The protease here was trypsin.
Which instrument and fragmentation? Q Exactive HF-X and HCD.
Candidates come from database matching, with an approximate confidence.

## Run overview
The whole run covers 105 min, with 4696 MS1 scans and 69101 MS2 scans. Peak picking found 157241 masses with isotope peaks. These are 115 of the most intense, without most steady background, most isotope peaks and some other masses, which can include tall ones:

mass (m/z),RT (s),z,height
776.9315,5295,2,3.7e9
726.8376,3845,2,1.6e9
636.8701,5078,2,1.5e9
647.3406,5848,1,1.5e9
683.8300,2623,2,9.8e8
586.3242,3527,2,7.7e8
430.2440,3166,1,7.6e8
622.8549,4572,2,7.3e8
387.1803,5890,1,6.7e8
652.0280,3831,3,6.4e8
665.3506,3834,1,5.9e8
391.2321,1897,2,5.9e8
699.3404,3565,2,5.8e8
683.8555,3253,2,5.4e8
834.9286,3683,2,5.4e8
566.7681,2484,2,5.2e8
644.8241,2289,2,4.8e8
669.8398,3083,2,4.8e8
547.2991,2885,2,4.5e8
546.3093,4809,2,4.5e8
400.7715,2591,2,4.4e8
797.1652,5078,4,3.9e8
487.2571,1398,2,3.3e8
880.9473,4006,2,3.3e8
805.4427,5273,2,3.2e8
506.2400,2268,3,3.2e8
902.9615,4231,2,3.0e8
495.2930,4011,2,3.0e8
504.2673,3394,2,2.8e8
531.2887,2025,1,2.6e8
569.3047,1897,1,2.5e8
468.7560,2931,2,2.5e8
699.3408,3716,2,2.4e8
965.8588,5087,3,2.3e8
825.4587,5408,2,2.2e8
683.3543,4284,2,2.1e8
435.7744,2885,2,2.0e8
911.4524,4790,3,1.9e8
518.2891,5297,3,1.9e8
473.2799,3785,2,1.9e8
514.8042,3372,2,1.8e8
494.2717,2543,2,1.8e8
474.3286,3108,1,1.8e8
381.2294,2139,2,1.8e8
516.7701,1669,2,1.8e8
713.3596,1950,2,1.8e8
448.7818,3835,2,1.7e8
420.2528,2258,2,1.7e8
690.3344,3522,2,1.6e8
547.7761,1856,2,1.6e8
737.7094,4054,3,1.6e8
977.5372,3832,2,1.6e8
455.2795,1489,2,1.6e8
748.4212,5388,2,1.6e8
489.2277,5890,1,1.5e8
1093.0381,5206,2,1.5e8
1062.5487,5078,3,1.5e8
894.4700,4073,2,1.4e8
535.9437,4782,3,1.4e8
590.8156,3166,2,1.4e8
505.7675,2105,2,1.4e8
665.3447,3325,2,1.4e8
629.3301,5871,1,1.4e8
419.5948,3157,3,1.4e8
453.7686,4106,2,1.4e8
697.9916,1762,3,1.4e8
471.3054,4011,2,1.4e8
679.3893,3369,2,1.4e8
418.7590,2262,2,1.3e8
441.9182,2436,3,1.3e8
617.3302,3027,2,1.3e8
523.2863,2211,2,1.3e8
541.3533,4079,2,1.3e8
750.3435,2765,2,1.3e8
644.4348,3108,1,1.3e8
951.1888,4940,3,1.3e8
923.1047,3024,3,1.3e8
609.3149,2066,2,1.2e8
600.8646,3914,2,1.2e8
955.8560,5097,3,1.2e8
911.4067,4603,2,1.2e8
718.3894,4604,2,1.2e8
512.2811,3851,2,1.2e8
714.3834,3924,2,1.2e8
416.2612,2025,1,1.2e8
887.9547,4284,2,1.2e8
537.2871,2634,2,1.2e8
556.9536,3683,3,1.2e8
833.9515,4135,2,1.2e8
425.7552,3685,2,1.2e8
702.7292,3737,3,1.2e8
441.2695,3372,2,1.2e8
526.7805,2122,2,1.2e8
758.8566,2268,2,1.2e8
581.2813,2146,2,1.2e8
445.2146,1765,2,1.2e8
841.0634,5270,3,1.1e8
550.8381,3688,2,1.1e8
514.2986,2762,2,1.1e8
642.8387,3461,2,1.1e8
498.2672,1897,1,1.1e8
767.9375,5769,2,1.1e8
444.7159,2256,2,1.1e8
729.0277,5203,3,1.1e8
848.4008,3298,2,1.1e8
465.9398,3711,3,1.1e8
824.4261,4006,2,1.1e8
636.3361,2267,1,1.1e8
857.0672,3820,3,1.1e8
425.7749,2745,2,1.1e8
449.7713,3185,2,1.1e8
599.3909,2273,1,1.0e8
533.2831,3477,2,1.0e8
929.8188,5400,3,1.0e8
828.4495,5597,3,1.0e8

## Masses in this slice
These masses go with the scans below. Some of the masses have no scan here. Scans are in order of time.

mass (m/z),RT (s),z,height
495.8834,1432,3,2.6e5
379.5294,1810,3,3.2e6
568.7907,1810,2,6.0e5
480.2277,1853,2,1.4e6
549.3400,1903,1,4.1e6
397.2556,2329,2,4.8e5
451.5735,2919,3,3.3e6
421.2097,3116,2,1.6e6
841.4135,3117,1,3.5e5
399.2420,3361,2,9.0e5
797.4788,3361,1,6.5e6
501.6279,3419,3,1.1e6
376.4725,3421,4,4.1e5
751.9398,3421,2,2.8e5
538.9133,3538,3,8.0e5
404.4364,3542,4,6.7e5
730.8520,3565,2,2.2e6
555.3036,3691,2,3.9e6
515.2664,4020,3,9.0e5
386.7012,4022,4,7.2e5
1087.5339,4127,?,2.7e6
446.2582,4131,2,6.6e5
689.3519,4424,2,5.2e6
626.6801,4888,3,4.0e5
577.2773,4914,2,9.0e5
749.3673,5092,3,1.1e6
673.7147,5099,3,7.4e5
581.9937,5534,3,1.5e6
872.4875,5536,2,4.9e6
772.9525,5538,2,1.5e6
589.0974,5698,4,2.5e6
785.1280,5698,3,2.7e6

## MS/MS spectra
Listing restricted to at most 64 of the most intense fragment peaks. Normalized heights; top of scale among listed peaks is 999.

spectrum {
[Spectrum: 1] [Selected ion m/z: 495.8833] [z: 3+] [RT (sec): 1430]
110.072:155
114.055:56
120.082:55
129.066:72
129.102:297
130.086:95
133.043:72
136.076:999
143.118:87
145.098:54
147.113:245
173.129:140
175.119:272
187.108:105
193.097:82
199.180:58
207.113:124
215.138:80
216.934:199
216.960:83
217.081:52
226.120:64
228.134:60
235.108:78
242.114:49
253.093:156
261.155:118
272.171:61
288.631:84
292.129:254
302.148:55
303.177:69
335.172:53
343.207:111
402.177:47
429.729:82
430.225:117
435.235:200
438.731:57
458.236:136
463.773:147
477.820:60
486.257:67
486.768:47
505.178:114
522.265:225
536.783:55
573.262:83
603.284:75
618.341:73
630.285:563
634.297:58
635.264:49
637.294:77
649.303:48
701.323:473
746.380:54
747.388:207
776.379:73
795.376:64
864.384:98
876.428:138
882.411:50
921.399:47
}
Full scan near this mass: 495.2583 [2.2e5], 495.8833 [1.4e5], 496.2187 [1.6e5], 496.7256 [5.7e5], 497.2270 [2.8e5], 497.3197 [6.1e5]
Peak annotations: {"H immonium": 110.072, "Y immonium": 136.076, "y1": 175.119, "b2": 253.093, "y3": 435.235, "b4": 505.178, "y4": 522.265, "y5": 637.294, "y8-H2O": 864.384}
Putative IDs:
  DHHDVSGTDSPYR	0.99

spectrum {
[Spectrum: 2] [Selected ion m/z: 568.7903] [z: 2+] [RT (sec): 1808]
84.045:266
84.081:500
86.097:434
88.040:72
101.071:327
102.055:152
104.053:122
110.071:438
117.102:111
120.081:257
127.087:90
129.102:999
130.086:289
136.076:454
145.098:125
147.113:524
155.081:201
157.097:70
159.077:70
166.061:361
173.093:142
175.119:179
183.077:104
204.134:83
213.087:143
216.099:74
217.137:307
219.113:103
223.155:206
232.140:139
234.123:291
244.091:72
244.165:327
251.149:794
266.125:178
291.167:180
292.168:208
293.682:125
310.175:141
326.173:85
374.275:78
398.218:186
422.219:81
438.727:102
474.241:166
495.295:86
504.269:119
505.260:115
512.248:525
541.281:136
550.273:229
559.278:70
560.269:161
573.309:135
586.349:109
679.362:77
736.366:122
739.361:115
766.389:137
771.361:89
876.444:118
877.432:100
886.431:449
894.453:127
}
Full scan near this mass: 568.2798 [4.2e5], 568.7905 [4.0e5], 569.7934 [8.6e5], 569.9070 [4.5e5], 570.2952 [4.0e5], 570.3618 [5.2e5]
Peak annotations: {"E-H2O immonium": 84.045, "K-NH3 immonium": 84.081, "L/I immonium": 86.097, "D immonium": 88.040, "E immonium": 102.055, "H immonium": 110.071, "F immonium": 120.081, "y1-H2O": 129.102, "y1-NH3": 130.086, "Y immonium": 136.076, "y1": 147.113, "a2": 223.155, "b2": 251.149, "y2-H2O": 292.168, "y2": 310.175, "b3": 398.218, "y4": 495.295, "y8++": 512.248, "y6": 739.361, "y7": 886.431}
Putative IDs:
  LHFEDGKYK	0.90

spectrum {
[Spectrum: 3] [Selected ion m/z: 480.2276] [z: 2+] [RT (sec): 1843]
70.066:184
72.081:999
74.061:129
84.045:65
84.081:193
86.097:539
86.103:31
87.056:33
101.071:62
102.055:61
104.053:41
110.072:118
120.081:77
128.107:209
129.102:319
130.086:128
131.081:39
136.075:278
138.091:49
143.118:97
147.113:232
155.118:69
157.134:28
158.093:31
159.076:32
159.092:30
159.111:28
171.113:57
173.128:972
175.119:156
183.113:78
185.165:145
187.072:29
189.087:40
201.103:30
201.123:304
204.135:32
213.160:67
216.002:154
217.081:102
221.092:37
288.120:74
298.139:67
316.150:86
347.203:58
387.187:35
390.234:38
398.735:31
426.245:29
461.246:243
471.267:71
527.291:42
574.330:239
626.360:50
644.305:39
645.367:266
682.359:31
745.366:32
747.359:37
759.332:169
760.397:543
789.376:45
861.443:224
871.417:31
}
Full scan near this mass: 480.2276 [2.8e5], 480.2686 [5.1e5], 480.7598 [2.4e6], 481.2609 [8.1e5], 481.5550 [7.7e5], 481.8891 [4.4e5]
Peak annotations: no ion series assigned
Putative IDs: no confident match

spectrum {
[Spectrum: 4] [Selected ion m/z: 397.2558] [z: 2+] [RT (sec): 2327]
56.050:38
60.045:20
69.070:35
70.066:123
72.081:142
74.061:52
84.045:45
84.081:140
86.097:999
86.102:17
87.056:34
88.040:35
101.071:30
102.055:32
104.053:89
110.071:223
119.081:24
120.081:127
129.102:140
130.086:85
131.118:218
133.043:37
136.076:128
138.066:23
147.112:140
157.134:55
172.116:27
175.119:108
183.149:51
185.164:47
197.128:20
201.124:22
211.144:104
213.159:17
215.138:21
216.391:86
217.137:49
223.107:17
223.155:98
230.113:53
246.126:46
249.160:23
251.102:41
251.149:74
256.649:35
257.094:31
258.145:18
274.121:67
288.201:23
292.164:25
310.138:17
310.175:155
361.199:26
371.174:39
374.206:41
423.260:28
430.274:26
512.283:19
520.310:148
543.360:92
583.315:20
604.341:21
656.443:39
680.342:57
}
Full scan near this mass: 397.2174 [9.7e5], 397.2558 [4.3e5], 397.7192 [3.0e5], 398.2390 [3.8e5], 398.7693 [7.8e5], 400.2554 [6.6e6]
Peak annotations: {"L/I immonium": 86.097, "H immonium": 110.071, "y1": 175.119, "a2": 223.155, "b2": 251.149, "y2": 288.201, "y4": 430.274, "y5": 543.360, "y6": 656.443}
Putative IDs:
  HLLAALR	0.75

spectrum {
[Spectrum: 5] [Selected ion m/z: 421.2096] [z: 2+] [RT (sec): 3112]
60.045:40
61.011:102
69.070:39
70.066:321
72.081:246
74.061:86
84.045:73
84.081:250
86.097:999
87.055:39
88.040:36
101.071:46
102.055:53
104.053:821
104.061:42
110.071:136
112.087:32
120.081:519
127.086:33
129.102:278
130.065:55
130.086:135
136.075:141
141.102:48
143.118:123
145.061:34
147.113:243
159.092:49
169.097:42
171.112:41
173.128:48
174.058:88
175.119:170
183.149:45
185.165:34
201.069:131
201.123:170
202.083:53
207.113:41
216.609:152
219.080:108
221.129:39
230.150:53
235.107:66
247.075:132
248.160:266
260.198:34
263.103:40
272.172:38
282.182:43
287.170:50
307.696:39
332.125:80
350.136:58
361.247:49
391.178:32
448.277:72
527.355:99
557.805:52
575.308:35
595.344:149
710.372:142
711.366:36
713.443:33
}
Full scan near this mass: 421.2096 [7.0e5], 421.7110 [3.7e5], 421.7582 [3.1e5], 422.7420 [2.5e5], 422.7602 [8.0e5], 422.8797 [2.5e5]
Peak annotations: {"S immonium": 60.045, "T immonium": 74.061, "K-NH3 immonium": 84.081, "L/I immonium": 86.097, "D immonium": 88.040, "M immonium": 104.053, "F immonium": 120.081, "y1-H2O": 129.102, "y1-NH3": 130.086, "y1": 147.113, "int. SI-CO": 173.128, "int. SI": 201.123, "int. FS-CO": 207.113, "a2": 219.080, "y2-H2O": 230.150, "int. FS": 235.107, "b2": 247.075, "y2": 248.160, "int. DF": 263.103, "int. DFS-H2O": 332.125, "int. DFS": 350.136, "y3": 361.247, "y4": 448.277, "y5": 595.344, "y6": 710.372}
Putative IDs:
  MDFSITK	0.95

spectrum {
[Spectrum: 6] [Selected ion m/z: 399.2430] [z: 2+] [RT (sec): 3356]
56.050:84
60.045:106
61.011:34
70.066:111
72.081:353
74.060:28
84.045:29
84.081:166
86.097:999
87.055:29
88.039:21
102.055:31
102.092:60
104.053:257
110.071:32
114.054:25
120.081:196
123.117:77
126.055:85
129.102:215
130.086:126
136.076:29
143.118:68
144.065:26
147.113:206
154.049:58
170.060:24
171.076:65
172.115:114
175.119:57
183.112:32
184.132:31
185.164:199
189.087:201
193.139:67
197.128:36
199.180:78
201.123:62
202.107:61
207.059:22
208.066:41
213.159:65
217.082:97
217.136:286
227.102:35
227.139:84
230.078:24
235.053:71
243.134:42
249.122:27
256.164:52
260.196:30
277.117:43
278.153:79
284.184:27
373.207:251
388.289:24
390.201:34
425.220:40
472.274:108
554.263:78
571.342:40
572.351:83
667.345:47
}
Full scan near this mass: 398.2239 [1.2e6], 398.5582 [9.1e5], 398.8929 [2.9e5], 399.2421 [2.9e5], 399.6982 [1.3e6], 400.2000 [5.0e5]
Peak annotations: {"P immonium": 70.066, "V immonium": 72.081, "E-H2O immonium": 84.045, "K-NH3 immonium": 84.081, "L/I immonium": 86.097, "E immonium": 102.055, "b1": 114.054, "y1-H2O": 129.102, "y1-NH3": 130.086, "y1": 147.113, "b2": 227.139, "y3": 373.207, "y4": 472.274, "y5": 571.342}
Putative IDs:
  (+42.01)-ALVVPEK	0.99

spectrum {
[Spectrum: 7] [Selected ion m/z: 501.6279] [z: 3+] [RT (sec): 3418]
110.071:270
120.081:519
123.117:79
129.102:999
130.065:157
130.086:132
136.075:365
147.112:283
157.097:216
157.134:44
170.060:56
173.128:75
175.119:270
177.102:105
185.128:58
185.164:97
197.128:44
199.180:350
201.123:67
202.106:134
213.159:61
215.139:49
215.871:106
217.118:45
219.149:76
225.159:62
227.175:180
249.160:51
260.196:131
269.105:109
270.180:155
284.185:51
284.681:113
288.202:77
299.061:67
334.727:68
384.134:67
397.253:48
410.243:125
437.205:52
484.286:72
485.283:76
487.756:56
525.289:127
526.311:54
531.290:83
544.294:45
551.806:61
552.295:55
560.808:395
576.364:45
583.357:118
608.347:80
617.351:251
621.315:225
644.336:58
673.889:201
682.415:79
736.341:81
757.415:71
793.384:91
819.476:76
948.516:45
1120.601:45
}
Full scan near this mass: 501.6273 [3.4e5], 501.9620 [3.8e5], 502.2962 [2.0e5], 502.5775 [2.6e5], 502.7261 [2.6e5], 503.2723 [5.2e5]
Peak annotations: {"H immonium": 110.071, "a2": 129.102, "y1-NH3": 130.086, "y1": 147.112, "b2": 157.097, "int. LA-CO": 157.134, "int. LA": 185.128, "int. VI-CO": 185.164, "int. IL-CO": 199.180, "int. VI": 213.159, "int. IL": 227.175, "y2": 260.196, "b3": 270.180, "y3": 397.253, "y7++": 410.243, "y4": 484.286, "y9++": 525.289, "y10-H2O++": 551.806, "y10-NH3++": 552.295, "y10++": 560.808, "y5": 583.357, "y11-H2O++": 608.347, "y11++": 617.351, "y12++": 673.889, "y6": 682.415, "y7": 819.476, "y8": 948.516, "y10": 1120.601}
Putative IDs:
  GVILATEHVVSHLK	0.99

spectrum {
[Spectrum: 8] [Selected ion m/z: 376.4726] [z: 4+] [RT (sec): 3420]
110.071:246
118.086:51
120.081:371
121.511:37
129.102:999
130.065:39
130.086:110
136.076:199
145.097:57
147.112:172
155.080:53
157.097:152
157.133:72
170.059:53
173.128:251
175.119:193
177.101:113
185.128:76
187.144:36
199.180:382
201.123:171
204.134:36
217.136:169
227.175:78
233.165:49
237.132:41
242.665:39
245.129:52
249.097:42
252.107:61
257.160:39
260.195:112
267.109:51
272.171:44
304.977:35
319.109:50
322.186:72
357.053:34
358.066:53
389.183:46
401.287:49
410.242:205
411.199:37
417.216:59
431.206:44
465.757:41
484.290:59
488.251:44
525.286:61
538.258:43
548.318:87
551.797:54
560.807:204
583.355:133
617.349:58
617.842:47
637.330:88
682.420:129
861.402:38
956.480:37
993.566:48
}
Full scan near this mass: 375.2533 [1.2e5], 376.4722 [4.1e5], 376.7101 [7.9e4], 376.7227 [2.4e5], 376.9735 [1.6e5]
Same neutral mass as scan 7, at another charge and at about the same time. Recurring here: scan 7's y2, y4, y5, y6, y7++, y9++, y10++ and y11++.
Peak annotations: {"H immonium": 110.071, "a2": 129.102, "y1-NH3": 130.086, "y1": 147.112, "b2": 157.097, "int. LA-CO": 157.133, "int. LA": 185.128, "int. IL-CO": 199.180, "int. IL": 227.175, "int. HV": 237.132, "int. EH-H2O": 249.097, "y2": 260.195, "int. EH": 267.109, "y7++": 410.242, "y8-H2O++": 465.757, "y4": 484.290, "y9++": 525.286, "y10-H2O++": 551.797, "y10++": 560.807, "y5": 583.355, "y11++": 617.349, "y6": 682.420}
Putative IDs:
  GVILATEHVVSHLK	0.99

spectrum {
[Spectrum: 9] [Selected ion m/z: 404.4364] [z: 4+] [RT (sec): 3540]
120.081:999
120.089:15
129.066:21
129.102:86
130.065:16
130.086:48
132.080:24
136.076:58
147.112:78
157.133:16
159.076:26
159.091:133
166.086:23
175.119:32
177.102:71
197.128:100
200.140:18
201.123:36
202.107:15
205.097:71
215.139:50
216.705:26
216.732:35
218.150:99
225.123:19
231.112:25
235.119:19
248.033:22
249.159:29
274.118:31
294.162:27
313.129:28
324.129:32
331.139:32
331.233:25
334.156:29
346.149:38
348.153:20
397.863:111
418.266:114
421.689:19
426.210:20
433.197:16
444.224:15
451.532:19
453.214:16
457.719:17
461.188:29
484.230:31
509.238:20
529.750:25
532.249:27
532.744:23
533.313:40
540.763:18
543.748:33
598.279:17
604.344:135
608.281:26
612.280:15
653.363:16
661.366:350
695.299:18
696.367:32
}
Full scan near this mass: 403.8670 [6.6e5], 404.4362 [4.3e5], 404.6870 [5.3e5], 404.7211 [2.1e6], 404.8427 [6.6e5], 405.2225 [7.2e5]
Peak annotations: {"F immonium": 120.081, "a2": 159.076, "y1": 166.086, "b3": 324.129, "b6++": 348.153, "b7++": 421.689, "b11+++": 451.532, "b4": 461.188, "int. HHPH": 509.238, "b9++": 543.748, "int. PFHEP": 608.281, "b10++": 612.280, "b6": 695.299}
Putative IDs:
  DAHHPHFPFHEPF	0.99

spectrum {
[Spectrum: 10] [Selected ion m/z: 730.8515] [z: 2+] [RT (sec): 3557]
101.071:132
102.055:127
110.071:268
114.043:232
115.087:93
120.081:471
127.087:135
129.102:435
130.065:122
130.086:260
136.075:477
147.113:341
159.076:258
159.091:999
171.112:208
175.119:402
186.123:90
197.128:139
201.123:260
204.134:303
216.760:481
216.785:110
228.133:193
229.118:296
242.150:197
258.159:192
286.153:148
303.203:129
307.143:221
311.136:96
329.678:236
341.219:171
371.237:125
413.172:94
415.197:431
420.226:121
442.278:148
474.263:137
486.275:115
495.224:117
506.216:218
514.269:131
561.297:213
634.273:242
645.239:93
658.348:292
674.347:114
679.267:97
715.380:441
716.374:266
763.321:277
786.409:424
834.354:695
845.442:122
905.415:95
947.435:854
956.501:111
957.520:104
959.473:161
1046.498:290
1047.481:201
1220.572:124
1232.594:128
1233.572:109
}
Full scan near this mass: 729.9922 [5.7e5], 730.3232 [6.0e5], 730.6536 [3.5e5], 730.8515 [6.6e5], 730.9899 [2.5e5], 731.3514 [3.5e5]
Peak annotations: {"Q immonium": 101.071, "E immonium": 102.055, "W immonium": 159.091, "y1": 175.119, "a2": 201.123, "b2": 229.118, "b3": 415.197, "y4": 506.216, "b4": 514.269, "y5": 634.273, "y6": 763.321, "y7": 834.354, "y8": 947.435, "y9": 1046.498, "y10": 1232.594}
Putative IDs:
  VEWVLAEQGC(+57.02)NR	0.99

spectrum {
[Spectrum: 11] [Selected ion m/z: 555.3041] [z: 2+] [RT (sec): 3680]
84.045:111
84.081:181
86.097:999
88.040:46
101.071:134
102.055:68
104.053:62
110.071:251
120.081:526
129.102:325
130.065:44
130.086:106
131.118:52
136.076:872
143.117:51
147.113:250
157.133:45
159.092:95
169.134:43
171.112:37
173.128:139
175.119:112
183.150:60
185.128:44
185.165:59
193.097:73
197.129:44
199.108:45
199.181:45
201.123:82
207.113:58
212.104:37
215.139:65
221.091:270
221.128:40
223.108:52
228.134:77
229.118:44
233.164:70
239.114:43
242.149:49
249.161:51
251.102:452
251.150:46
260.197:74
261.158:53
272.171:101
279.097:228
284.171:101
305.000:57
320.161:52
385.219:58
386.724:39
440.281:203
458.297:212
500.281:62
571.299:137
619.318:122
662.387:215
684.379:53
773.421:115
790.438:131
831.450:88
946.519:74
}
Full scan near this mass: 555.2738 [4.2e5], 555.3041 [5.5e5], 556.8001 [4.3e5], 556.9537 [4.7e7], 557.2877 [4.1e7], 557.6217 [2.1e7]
Peak annotations: {"Q-NH3 immonium": 84.045, "K-NH3 immonium": 84.081, "L/I immonium": 86.097, "Q immonium": 101.071, "F immonium": 120.081, "y1-H2O": 129.102, "y1-NH3": 130.086, "Y immonium": 136.076, "y1": 147.113, "int. PT-CO": 171.112, "a2": 193.097, "int. TI-H2O": 197.129, "int. PT": 199.108, "int. TI": 215.139, "b2": 221.091, "int. VQ": 228.134, "y2": 260.197, "b3": 320.161, "y7-H2O++": 386.724, "y4": 458.297, "y6": 662.387, "y7-NH3": 773.421, "y7": 790.438}
Putative IDs:
  YGVQGFPTIK	0.99

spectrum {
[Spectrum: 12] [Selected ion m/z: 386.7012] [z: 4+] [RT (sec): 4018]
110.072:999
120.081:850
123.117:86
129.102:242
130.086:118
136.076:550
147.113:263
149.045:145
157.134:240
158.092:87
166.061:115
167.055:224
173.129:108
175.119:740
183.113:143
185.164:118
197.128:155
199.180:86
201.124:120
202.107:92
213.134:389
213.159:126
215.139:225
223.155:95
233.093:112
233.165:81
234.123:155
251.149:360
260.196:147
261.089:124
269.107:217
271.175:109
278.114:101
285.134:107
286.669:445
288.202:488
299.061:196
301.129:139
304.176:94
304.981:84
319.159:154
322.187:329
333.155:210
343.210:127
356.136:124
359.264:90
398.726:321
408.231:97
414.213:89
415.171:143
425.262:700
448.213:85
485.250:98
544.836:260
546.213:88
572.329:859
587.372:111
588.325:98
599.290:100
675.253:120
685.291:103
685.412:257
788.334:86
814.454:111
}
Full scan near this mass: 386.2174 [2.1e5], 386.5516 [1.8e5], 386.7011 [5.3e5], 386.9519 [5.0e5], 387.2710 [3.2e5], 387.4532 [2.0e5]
Peak annotations: {"H immonium": 110.072, "F immonium": 120.081, "Y immonium": 136.076, "a2": 157.134, "y1-NH3": 158.092, "y1": 175.119, "y3++": 213.134, "int. LH-CO": 223.155, "int. ME-CO": 233.093, "b4-H2O++": 234.123, "int. LH": 251.149, "int. ME": 261.089, "y2-NH3": 271.175, "int. YN": 278.114, "int. FH": 285.134, "y4++": 286.669, "y2": 288.202, "int. HY": 301.129, "b3-H2O": 304.176, "b3": 322.187, "y5++": 343.210, "y6-H2O++": 398.726, "y3-NH3": 408.231, "int. LHY": 414.213, "int. HYN": 415.171, "y3": 425.262, "b4": 485.250, "int. HYNM": 546.213, "y4": 572.329, "b5": 599.290, "y5": 685.412, "y6": 814.454}
Putative IDs:
  ALHYNMEIFHLR	0.99

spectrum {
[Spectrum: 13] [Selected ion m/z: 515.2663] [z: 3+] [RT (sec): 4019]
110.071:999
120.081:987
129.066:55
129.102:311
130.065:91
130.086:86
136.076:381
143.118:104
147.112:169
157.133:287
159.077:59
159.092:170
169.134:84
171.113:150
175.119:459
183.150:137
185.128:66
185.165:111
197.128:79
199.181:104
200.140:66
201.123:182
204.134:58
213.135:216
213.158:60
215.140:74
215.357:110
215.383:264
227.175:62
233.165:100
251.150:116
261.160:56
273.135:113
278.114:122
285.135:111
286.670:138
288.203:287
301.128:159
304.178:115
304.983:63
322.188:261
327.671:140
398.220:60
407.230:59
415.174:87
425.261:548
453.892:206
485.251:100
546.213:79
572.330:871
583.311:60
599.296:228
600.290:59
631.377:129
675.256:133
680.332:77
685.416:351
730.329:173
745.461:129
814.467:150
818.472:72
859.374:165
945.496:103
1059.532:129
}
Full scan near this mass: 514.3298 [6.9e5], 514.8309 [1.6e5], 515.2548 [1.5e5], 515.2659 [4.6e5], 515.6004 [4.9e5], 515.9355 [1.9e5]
Same neutral mass as scan 12, at another charge and at about the same time. Recurring here: scan 12's b5, y1, y2, y3, y3++, y4, y4++ and y5.
Peak annotations: {"H immonium": 110.071, "F immonium": 120.081, "Y immonium": 136.076, "a2": 157.133, "y1": 175.119, "b2": 185.128, "y3++": 213.135, "int. IF-CO": 233.165, "int. LH": 251.150, "int. IF": 261.160, "int. HY-CO": 273.135, "int. YN": 278.114, "int. FH": 285.135, "y4++": 286.670, "y2": 288.203, "int. HY": 301.128, "b3-H2O": 304.178, "b3": 322.188, "int. IFH": 398.220, "int. HYN": 415.174, "y3": 425.261, "y10+++": 453.892, "b4": 485.251, "int. HYNM": 546.213, "y4": 572.330, "b5": 599.296, "y10++": 680.332, "y5": 685.416, "b6": 730.329, "b7": 859.374, "y7": 945.496, "y8": 1059.532}
Putative IDs:
  ALHYNMEIFHLR	0.99

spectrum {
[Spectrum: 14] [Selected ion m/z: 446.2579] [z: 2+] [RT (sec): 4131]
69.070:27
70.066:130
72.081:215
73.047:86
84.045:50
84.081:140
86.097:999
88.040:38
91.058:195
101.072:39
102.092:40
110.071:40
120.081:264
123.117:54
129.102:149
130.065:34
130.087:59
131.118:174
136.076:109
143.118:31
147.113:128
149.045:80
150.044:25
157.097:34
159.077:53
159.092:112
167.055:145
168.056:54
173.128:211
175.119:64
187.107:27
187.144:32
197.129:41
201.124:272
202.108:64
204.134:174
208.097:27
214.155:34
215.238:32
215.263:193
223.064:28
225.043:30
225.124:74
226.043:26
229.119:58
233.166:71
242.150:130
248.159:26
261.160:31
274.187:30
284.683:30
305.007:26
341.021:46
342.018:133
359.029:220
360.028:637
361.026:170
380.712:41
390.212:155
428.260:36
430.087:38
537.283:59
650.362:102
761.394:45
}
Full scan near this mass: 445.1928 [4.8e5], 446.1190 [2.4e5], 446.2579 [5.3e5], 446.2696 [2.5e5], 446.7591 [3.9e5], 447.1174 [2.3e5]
Peak annotations: {"Q-NH3 immonium": 84.045, "K-NH3 immonium": 84.081, "L/I immonium": 86.097, "Q immonium": 101.072, "F immonium": 120.081, "y1-H2O": 129.102, "y1-NH3": 130.087, "y1": 147.113, "W immonium": 159.092, "y2-NH3": 187.107, "y2": 204.134, "a2": 214.155, "b2-NH3": 225.124, "b2": 242.150, "y3": 390.212, "y4": 537.283, "y5": 650.362, "y6-NH3": 761.394}
Putative IDs:
  LQIFWGK	0.90

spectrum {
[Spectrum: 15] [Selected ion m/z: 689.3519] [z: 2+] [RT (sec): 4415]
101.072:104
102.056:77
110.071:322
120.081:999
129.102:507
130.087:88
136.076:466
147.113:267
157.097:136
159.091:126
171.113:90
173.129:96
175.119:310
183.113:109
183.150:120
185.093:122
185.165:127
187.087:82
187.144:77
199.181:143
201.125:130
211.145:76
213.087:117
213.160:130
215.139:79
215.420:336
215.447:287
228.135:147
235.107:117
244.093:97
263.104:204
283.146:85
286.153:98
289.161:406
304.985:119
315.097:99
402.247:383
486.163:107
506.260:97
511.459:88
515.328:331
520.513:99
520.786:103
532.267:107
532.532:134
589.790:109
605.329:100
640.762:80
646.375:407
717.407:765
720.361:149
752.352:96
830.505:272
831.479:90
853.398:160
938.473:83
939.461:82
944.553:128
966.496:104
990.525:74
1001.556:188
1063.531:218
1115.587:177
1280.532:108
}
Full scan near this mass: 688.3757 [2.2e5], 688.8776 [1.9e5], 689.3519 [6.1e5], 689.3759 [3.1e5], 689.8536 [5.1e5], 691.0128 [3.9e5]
Peak annotations: {"F immonium": 120.081, "y1": 175.119, "int. IGG": 228.135, "a2": 235.107, "b2": 263.104, "y3": 289.161, "y4": 402.247, "y5": 515.328, "y6": 646.375, "y7": 717.407, "y8": 830.505, "y9": 944.553, "y10": 1001.556, "y11": 1115.587}
Putative IDs:
  FDNGNLAMIIGGR	0.99

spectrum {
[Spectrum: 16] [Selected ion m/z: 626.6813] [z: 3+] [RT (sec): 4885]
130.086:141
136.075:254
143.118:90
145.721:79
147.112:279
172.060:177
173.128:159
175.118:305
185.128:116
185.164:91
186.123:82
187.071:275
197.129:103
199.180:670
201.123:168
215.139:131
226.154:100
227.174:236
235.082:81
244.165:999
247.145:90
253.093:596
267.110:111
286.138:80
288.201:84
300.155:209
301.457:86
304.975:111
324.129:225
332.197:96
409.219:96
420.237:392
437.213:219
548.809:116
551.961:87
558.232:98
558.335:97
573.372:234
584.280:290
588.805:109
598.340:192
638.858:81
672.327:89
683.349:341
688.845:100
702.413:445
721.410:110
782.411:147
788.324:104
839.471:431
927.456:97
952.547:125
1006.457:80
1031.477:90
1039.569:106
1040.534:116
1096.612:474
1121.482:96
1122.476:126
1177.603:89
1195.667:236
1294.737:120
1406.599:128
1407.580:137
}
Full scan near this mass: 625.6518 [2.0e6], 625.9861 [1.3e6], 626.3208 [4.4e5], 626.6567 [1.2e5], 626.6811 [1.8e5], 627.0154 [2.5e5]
Peak annotations: {"int. SL-CO": 173.128, "y1": 175.118, "int. AL": 185.128, "y3-H2O++": 186.123, "int. DA": 187.071, "int. LT-H2O": 197.129, "int. SL": 201.123, "int. LT": 215.139, "b2-H2O": 235.082, "int. FV": 247.145, "b2": 253.093, "int. HE": 267.110, "y2": 288.201, "int. DAL": 300.155, "b3": 324.129, "int. ALF": 332.197, "a4": 409.219, "y7++": 420.237, "b4": 437.213, "y10++": 548.809, "y5": 573.372, "b5": 584.280, "b11++": 588.805, "y11++": 598.340, "b6": 683.349, "b13++": 688.845, "y6": 702.413, "y13++": 721.410, "b7": 782.411, "y7": 839.471, "y8": 952.547, "b10": 1039.569, "y10": 1096.612, "y11": 1195.667, "y12": 1294.737}
Putative IDs:
  HDALFVVGSLHEALTLR	0.99

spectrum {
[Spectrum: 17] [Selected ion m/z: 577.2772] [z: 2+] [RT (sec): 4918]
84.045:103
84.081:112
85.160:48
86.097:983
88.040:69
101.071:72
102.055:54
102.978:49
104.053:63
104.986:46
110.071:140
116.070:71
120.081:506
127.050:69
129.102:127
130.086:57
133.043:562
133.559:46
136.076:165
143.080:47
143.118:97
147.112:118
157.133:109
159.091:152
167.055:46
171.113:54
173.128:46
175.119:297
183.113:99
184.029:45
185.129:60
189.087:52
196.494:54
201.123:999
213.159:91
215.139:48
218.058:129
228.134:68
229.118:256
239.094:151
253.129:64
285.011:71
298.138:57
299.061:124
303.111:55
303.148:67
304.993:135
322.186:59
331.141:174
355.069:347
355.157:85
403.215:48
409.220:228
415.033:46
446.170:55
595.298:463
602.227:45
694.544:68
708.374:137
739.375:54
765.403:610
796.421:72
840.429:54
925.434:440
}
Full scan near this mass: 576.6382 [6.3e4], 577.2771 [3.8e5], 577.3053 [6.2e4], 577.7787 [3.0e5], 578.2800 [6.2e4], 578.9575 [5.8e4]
Peak annotations: {"L/I immonium": 86.097, "a1": 88.040, "F immonium": 120.081, "C(cam) immonium": 133.043, "int. GL-CO": 143.118, "W immonium": 159.091, "int. GL": 171.113, "y1": 175.119, "a2": 201.123, "int. C(+57.02)G": 218.058, "b2": 229.118, "y2": 322.186, "int. LC(+57.02)G": 331.141, "y3": 409.220, "b4": 446.170, "y4": 595.298, "y6": 765.403, "y7": 925.434}
Putative IDs:
  DLC(+57.02)GLWSFR	0.99

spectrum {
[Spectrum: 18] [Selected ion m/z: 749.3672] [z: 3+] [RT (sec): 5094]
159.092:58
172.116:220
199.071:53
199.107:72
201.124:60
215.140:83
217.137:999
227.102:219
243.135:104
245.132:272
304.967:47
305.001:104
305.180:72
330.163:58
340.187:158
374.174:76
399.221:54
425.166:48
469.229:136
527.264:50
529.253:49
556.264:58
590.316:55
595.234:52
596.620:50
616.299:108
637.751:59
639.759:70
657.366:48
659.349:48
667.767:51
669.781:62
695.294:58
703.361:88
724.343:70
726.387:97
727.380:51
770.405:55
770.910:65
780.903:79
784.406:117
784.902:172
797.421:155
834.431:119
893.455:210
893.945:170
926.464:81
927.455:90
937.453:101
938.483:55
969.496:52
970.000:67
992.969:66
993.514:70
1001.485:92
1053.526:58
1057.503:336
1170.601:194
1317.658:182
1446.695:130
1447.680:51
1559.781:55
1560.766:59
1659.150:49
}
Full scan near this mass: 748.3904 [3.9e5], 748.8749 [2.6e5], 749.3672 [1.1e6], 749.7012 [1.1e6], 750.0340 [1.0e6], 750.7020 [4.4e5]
Peak annotations: {"int. PE-CO": 199.107, "y2-NH3": 201.124, "int. LE-CO": 215.140, "a2": 217.137, "int. PE": 227.102, "int. LE": 243.135, "b2": 245.132, "y3": 305.180, "int. LES": 330.163, "int. PEL": 340.187, "b3": 374.174, "y8++": 399.221, "int. PELE": 469.229, "y10++": 529.253, "int. PELEF": 616.299, "y7": 726.387, "y8": 797.421, "y16++": 893.455, "y9": 926.464, "y18-NH3++": 992.969, "y18++": 1001.485, "y10": 1057.503, "y11": 1170.601, "y12": 1317.658, "y13": 1446.695, "y14": 1559.781}
Putative IDs:
  MLESPELEFIMEAHNGLSAK	0.99

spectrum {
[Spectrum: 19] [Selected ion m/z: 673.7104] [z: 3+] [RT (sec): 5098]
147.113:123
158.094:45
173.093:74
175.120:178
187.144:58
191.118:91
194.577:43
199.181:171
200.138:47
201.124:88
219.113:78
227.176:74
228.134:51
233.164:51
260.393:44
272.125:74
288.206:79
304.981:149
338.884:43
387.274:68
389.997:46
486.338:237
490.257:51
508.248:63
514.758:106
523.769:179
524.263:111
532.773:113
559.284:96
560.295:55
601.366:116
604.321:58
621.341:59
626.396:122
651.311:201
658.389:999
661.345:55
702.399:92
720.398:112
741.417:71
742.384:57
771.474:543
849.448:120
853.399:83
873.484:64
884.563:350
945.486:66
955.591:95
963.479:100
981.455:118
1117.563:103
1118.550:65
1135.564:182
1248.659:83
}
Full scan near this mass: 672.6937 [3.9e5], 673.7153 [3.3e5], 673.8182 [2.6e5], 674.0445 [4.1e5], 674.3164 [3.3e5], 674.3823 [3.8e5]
Peak annotations: {"y1-NH3": 158.094, "a2": 173.093, "y1": 175.120, "int. LL-CO": 199.181, "int. LL": 227.176, "int. GDV": 272.125, "y2": 288.206, "y3": 387.274, "y4": 486.338, "b5": 508.248, "b10-H2O++": 523.769, "b10-NH3++": 524.263, "b10++": 532.773, "b11-H2O++": 559.284, "y5": 601.366, "b6": 621.341, "y6": 658.389, "b7-H2O": 702.399, "b7": 720.398, "y7": 771.474, "b8": 849.448, "y8": 884.563, "b9-H2O": 945.486, "y9": 955.591, "b9": 963.479, "b11-H2O": 1117.563, "b11-NH3": 1118.550, "b11": 1135.564, "b12": 1248.659}
Putative IDs:
  EAIGHIVENTALLGDVVLR	0.99

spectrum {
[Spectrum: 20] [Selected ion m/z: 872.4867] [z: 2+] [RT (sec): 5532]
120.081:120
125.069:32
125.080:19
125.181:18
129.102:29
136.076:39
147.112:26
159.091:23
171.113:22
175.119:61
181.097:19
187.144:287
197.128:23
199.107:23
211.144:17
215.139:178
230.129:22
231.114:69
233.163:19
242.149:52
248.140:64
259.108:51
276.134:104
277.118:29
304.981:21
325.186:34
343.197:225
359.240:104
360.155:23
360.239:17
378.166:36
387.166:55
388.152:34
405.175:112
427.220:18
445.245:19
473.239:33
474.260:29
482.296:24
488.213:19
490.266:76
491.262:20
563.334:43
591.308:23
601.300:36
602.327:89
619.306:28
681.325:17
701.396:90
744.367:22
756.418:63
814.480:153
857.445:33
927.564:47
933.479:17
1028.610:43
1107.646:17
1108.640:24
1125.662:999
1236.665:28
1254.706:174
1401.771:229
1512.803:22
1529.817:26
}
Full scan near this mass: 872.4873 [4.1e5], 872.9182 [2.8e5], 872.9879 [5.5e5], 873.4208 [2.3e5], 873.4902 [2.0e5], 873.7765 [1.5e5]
Peak annotations: {"F immonium": 120.081, "int. PT-CO": 171.113, "y1": 175.119, "int. PT-H2O": 181.097, "a2": 187.144, "b2-H2O": 197.128, "int. PT": 199.107, "b2": 215.139, "int. LQ": 242.149, "int. QF-CO": 248.140, "int. FE-H2O": 259.108, "int. QF": 276.134, "int. FE": 277.118, "b3-H2O": 325.186, "b3": 343.197, "y3": 359.240, "int. QFE-H2O": 387.166, "int. QFE": 405.175, "b4-NH3": 473.239, "b4": 490.266, "y10++": 563.334, "b5-H2O": 601.300, "y5": 602.327, "b5": 619.306, "y6": 701.396, "y13-H2O++": 756.418, "y7": 814.480, "y8": 927.564, "y9": 1028.610, "y10-H2O": 1107.646, "y10-NH3": 1108.640, "y10": 1125.662, "y11": 1254.706, "y12": 1401.771, "y13-NH3": 1512.803}
Putative IDs:
  TLQFEPTILVQDALR	0.99

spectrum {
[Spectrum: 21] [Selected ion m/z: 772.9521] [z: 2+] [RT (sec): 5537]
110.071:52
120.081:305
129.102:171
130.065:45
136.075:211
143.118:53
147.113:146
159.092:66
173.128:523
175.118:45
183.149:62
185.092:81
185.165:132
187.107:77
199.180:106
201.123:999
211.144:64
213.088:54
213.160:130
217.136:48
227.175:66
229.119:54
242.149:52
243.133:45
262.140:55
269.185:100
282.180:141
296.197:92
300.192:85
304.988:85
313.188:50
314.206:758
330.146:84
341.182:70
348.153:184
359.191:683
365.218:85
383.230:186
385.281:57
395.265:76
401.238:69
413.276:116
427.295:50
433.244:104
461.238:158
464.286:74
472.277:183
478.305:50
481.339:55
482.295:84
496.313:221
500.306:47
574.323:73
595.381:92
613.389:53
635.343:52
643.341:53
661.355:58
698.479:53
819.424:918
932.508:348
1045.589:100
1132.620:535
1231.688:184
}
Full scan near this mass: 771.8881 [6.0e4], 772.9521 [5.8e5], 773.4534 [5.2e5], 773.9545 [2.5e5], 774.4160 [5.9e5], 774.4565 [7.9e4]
Peak annotations: {"y1-H2O": 129.102, "Y immonium": 136.075, "y1": 147.113, "a2": 173.128, "int. LP-CO": 183.149, "int. PS": 185.092, "int. LV-CO": 185.165, "int. VS": 187.107, "int. LL-CO": 199.180, "b2": 201.123, "int. LP": 211.144, "int. PD": 213.088, "int. LV": 213.160, "int. LL": 227.175, "y2": 262.140, "int. LVS-H2O": 282.180, "b3-H2O": 296.197, "int. LVS": 300.192, "b3": 314.206, "int. PSY-H2O": 330.146, "y3-H2O": 341.182, "int. PSY": 348.153, "y3": 359.191, "a4": 385.281, "b4-H2O": 395.265, "b4": 413.276, "int. LPSY": 461.238, "y4": 472.277, "b5-H2O": 482.295, "b5": 500.306, "b6-H2O": 595.381, "b6": 613.389, "y5": 635.343, "y7": 819.424, "y8": 932.508, "y9": 1045.589, "y10": 1132.620, "y11": 1231.688}
Putative IDs:
  SLLVSLLPSYLPDK	0.99

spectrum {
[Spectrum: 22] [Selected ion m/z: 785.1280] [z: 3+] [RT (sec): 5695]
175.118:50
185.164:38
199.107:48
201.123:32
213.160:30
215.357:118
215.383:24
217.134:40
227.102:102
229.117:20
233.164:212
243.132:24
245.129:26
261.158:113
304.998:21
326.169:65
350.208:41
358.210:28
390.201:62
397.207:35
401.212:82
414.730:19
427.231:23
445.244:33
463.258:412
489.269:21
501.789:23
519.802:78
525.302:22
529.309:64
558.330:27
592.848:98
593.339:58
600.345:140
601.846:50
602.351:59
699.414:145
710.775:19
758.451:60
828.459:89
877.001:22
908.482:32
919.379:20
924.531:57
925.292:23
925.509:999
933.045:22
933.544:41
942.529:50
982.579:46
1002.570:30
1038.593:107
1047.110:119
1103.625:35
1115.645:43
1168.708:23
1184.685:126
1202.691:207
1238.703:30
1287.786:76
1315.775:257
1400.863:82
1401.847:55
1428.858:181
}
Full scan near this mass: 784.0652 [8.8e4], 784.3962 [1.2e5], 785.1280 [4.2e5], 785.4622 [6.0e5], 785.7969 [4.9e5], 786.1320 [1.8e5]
Peak annotations: {"y1": 175.118, "int. VL-CO": 185.164, "int. PE-CO": 199.107, "int. IS": 201.123, "int. VL": 213.160, "int. PF-CO": 217.134, "int. PE": 227.102, "int. EV": 229.117, "a2": 233.164, "int. LE": 243.132, "int. PF": 245.129, "b2": 261.158, "int. PEV": 326.169, "y6++": 350.208, "int. PFI": 358.210, "b3": 390.201, "int. PEVA": 397.207, "y3": 401.212, "y7++": 414.730, "int. PFIS": 445.244, "y8++": 463.258, "b4": 489.269, "b8++": 501.789, "y9++": 519.802, "int. PEVAK": 525.302, "y4": 529.309, "b9++": 558.330, "b10-H2O++": 592.848, "b10-NH3++": 593.339, "y5": 600.345, "b10++": 601.846, "b5": 602.351, "y6": 699.414, "b6": 758.451, "y7": 828.459, "y8-NH3": 908.482, "y16-NH3++": 924.531, "y8": 925.509, "y16++": 933.045, "y16++ isotope": 933.544, "y17++": 982.579, "b8": 1002.570, "y9": 1038.593, "y18++": 1047.110, "b9": 1115.645, "b10-H2O": 1184.685, "b10": 1202.691, "y11": 1238.703, "a11": 1287.786, "b11": 1315.775, "a12": 1400.863, "b12": 1428.858}
Putative IDs:
  FLEVLRPFISILPEVAKPER	0.99

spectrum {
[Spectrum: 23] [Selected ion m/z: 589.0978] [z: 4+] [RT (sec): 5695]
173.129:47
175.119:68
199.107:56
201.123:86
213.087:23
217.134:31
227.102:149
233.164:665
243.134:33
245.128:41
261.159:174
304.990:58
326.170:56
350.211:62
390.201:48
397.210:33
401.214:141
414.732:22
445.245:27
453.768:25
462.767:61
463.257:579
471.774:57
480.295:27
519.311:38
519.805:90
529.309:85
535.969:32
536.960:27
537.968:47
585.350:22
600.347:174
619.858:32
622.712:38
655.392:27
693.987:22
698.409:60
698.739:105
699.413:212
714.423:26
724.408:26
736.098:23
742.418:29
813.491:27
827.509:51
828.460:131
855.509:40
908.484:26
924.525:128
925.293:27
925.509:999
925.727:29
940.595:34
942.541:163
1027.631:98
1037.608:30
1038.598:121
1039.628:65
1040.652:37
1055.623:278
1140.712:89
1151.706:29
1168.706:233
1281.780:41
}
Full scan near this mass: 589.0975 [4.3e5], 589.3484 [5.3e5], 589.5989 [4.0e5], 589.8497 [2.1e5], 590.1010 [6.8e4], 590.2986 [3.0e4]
Same neutral mass as scan 22, in a different charge state and at about the same time. Recurring here: that scan's y6, y6++, y7, y7++, y8, y8++, y9 and y9++.
Peak annotations: {"int. IS-CO": 173.129, "y1": 175.119, "int. PE-CO": 199.107, "int. IS": 201.123, "int. PF-CO": 217.134, "int. PE": 227.102, "a2": 233.164, "int. LE": 243.134, "int. PF": 245.128, "b2": 261.159, "int. PEV": 326.170, "y6++": 350.211, "b3": 390.201, "int. PEVA": 397.210, "y3": 401.214, "y7++": 414.732, "int. PFIS": 445.245, "y8++": 463.257, "y9++": 519.805, "y4": 529.309, "y5": 600.347, "y11++": 619.858, "y17+++": 655.392, "y18+++": 698.409, "y18+++ isotope": 698.739, "y6": 699.413, "y19+++": 736.098, "a7": 827.509, "y7": 828.460, "b7": 855.509, "y8-NH3": 908.484, "y8": 925.509, "y9": 1038.598}
Putative IDs:
  FLEVLRPFISILPEVAKPER	0.99

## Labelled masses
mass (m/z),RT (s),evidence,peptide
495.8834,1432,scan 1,DHHDVSGTDSPYR
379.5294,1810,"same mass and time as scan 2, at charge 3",LHFEDGKYK
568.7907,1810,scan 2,LHFEDGKYK
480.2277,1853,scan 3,unassigned
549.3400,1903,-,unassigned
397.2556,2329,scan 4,HLLAALR (uncertain)
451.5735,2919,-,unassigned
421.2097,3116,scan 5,MDFSITK
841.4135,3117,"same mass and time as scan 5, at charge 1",MDFSITK
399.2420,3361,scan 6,(+42.01)-ALVVPEK
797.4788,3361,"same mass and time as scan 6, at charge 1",(+42.01)-ALVVPEK
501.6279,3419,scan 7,GVILATEHVVSHLK
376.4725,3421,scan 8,GVILATEHVVSHLK
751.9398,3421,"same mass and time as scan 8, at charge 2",GVILATEHVVSHLK
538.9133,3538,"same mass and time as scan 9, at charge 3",DAHHPHFPFHEPF
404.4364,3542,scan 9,DAHHPHFPFHEPF
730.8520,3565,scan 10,VEWVLAEQGC(+57.02)NR
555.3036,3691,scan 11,YGVQGFPTIK
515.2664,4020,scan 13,ALHYNMEIFHLR
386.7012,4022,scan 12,ALHYNMEIFHLR
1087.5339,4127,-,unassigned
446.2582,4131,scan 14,LQIFWGK
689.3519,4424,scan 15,FDNGNLAMIIGGR
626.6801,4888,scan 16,HDALFVVGSLHEALTLR
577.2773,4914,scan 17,DLC(+57.02)GLWSFR
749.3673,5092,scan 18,MLESPELEFIMEAHNGLSAK
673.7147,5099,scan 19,EAIGHIVENTALLGDVVLR
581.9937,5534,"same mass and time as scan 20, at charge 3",TLQFEPTILVQDALR
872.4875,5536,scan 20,TLQFEPTILVQDALR
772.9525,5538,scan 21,SLLVSLLPSYLPDK
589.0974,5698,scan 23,FLEVLRPFISILPEVAKPER
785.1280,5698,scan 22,FLEVLRPFISILPEVAKPER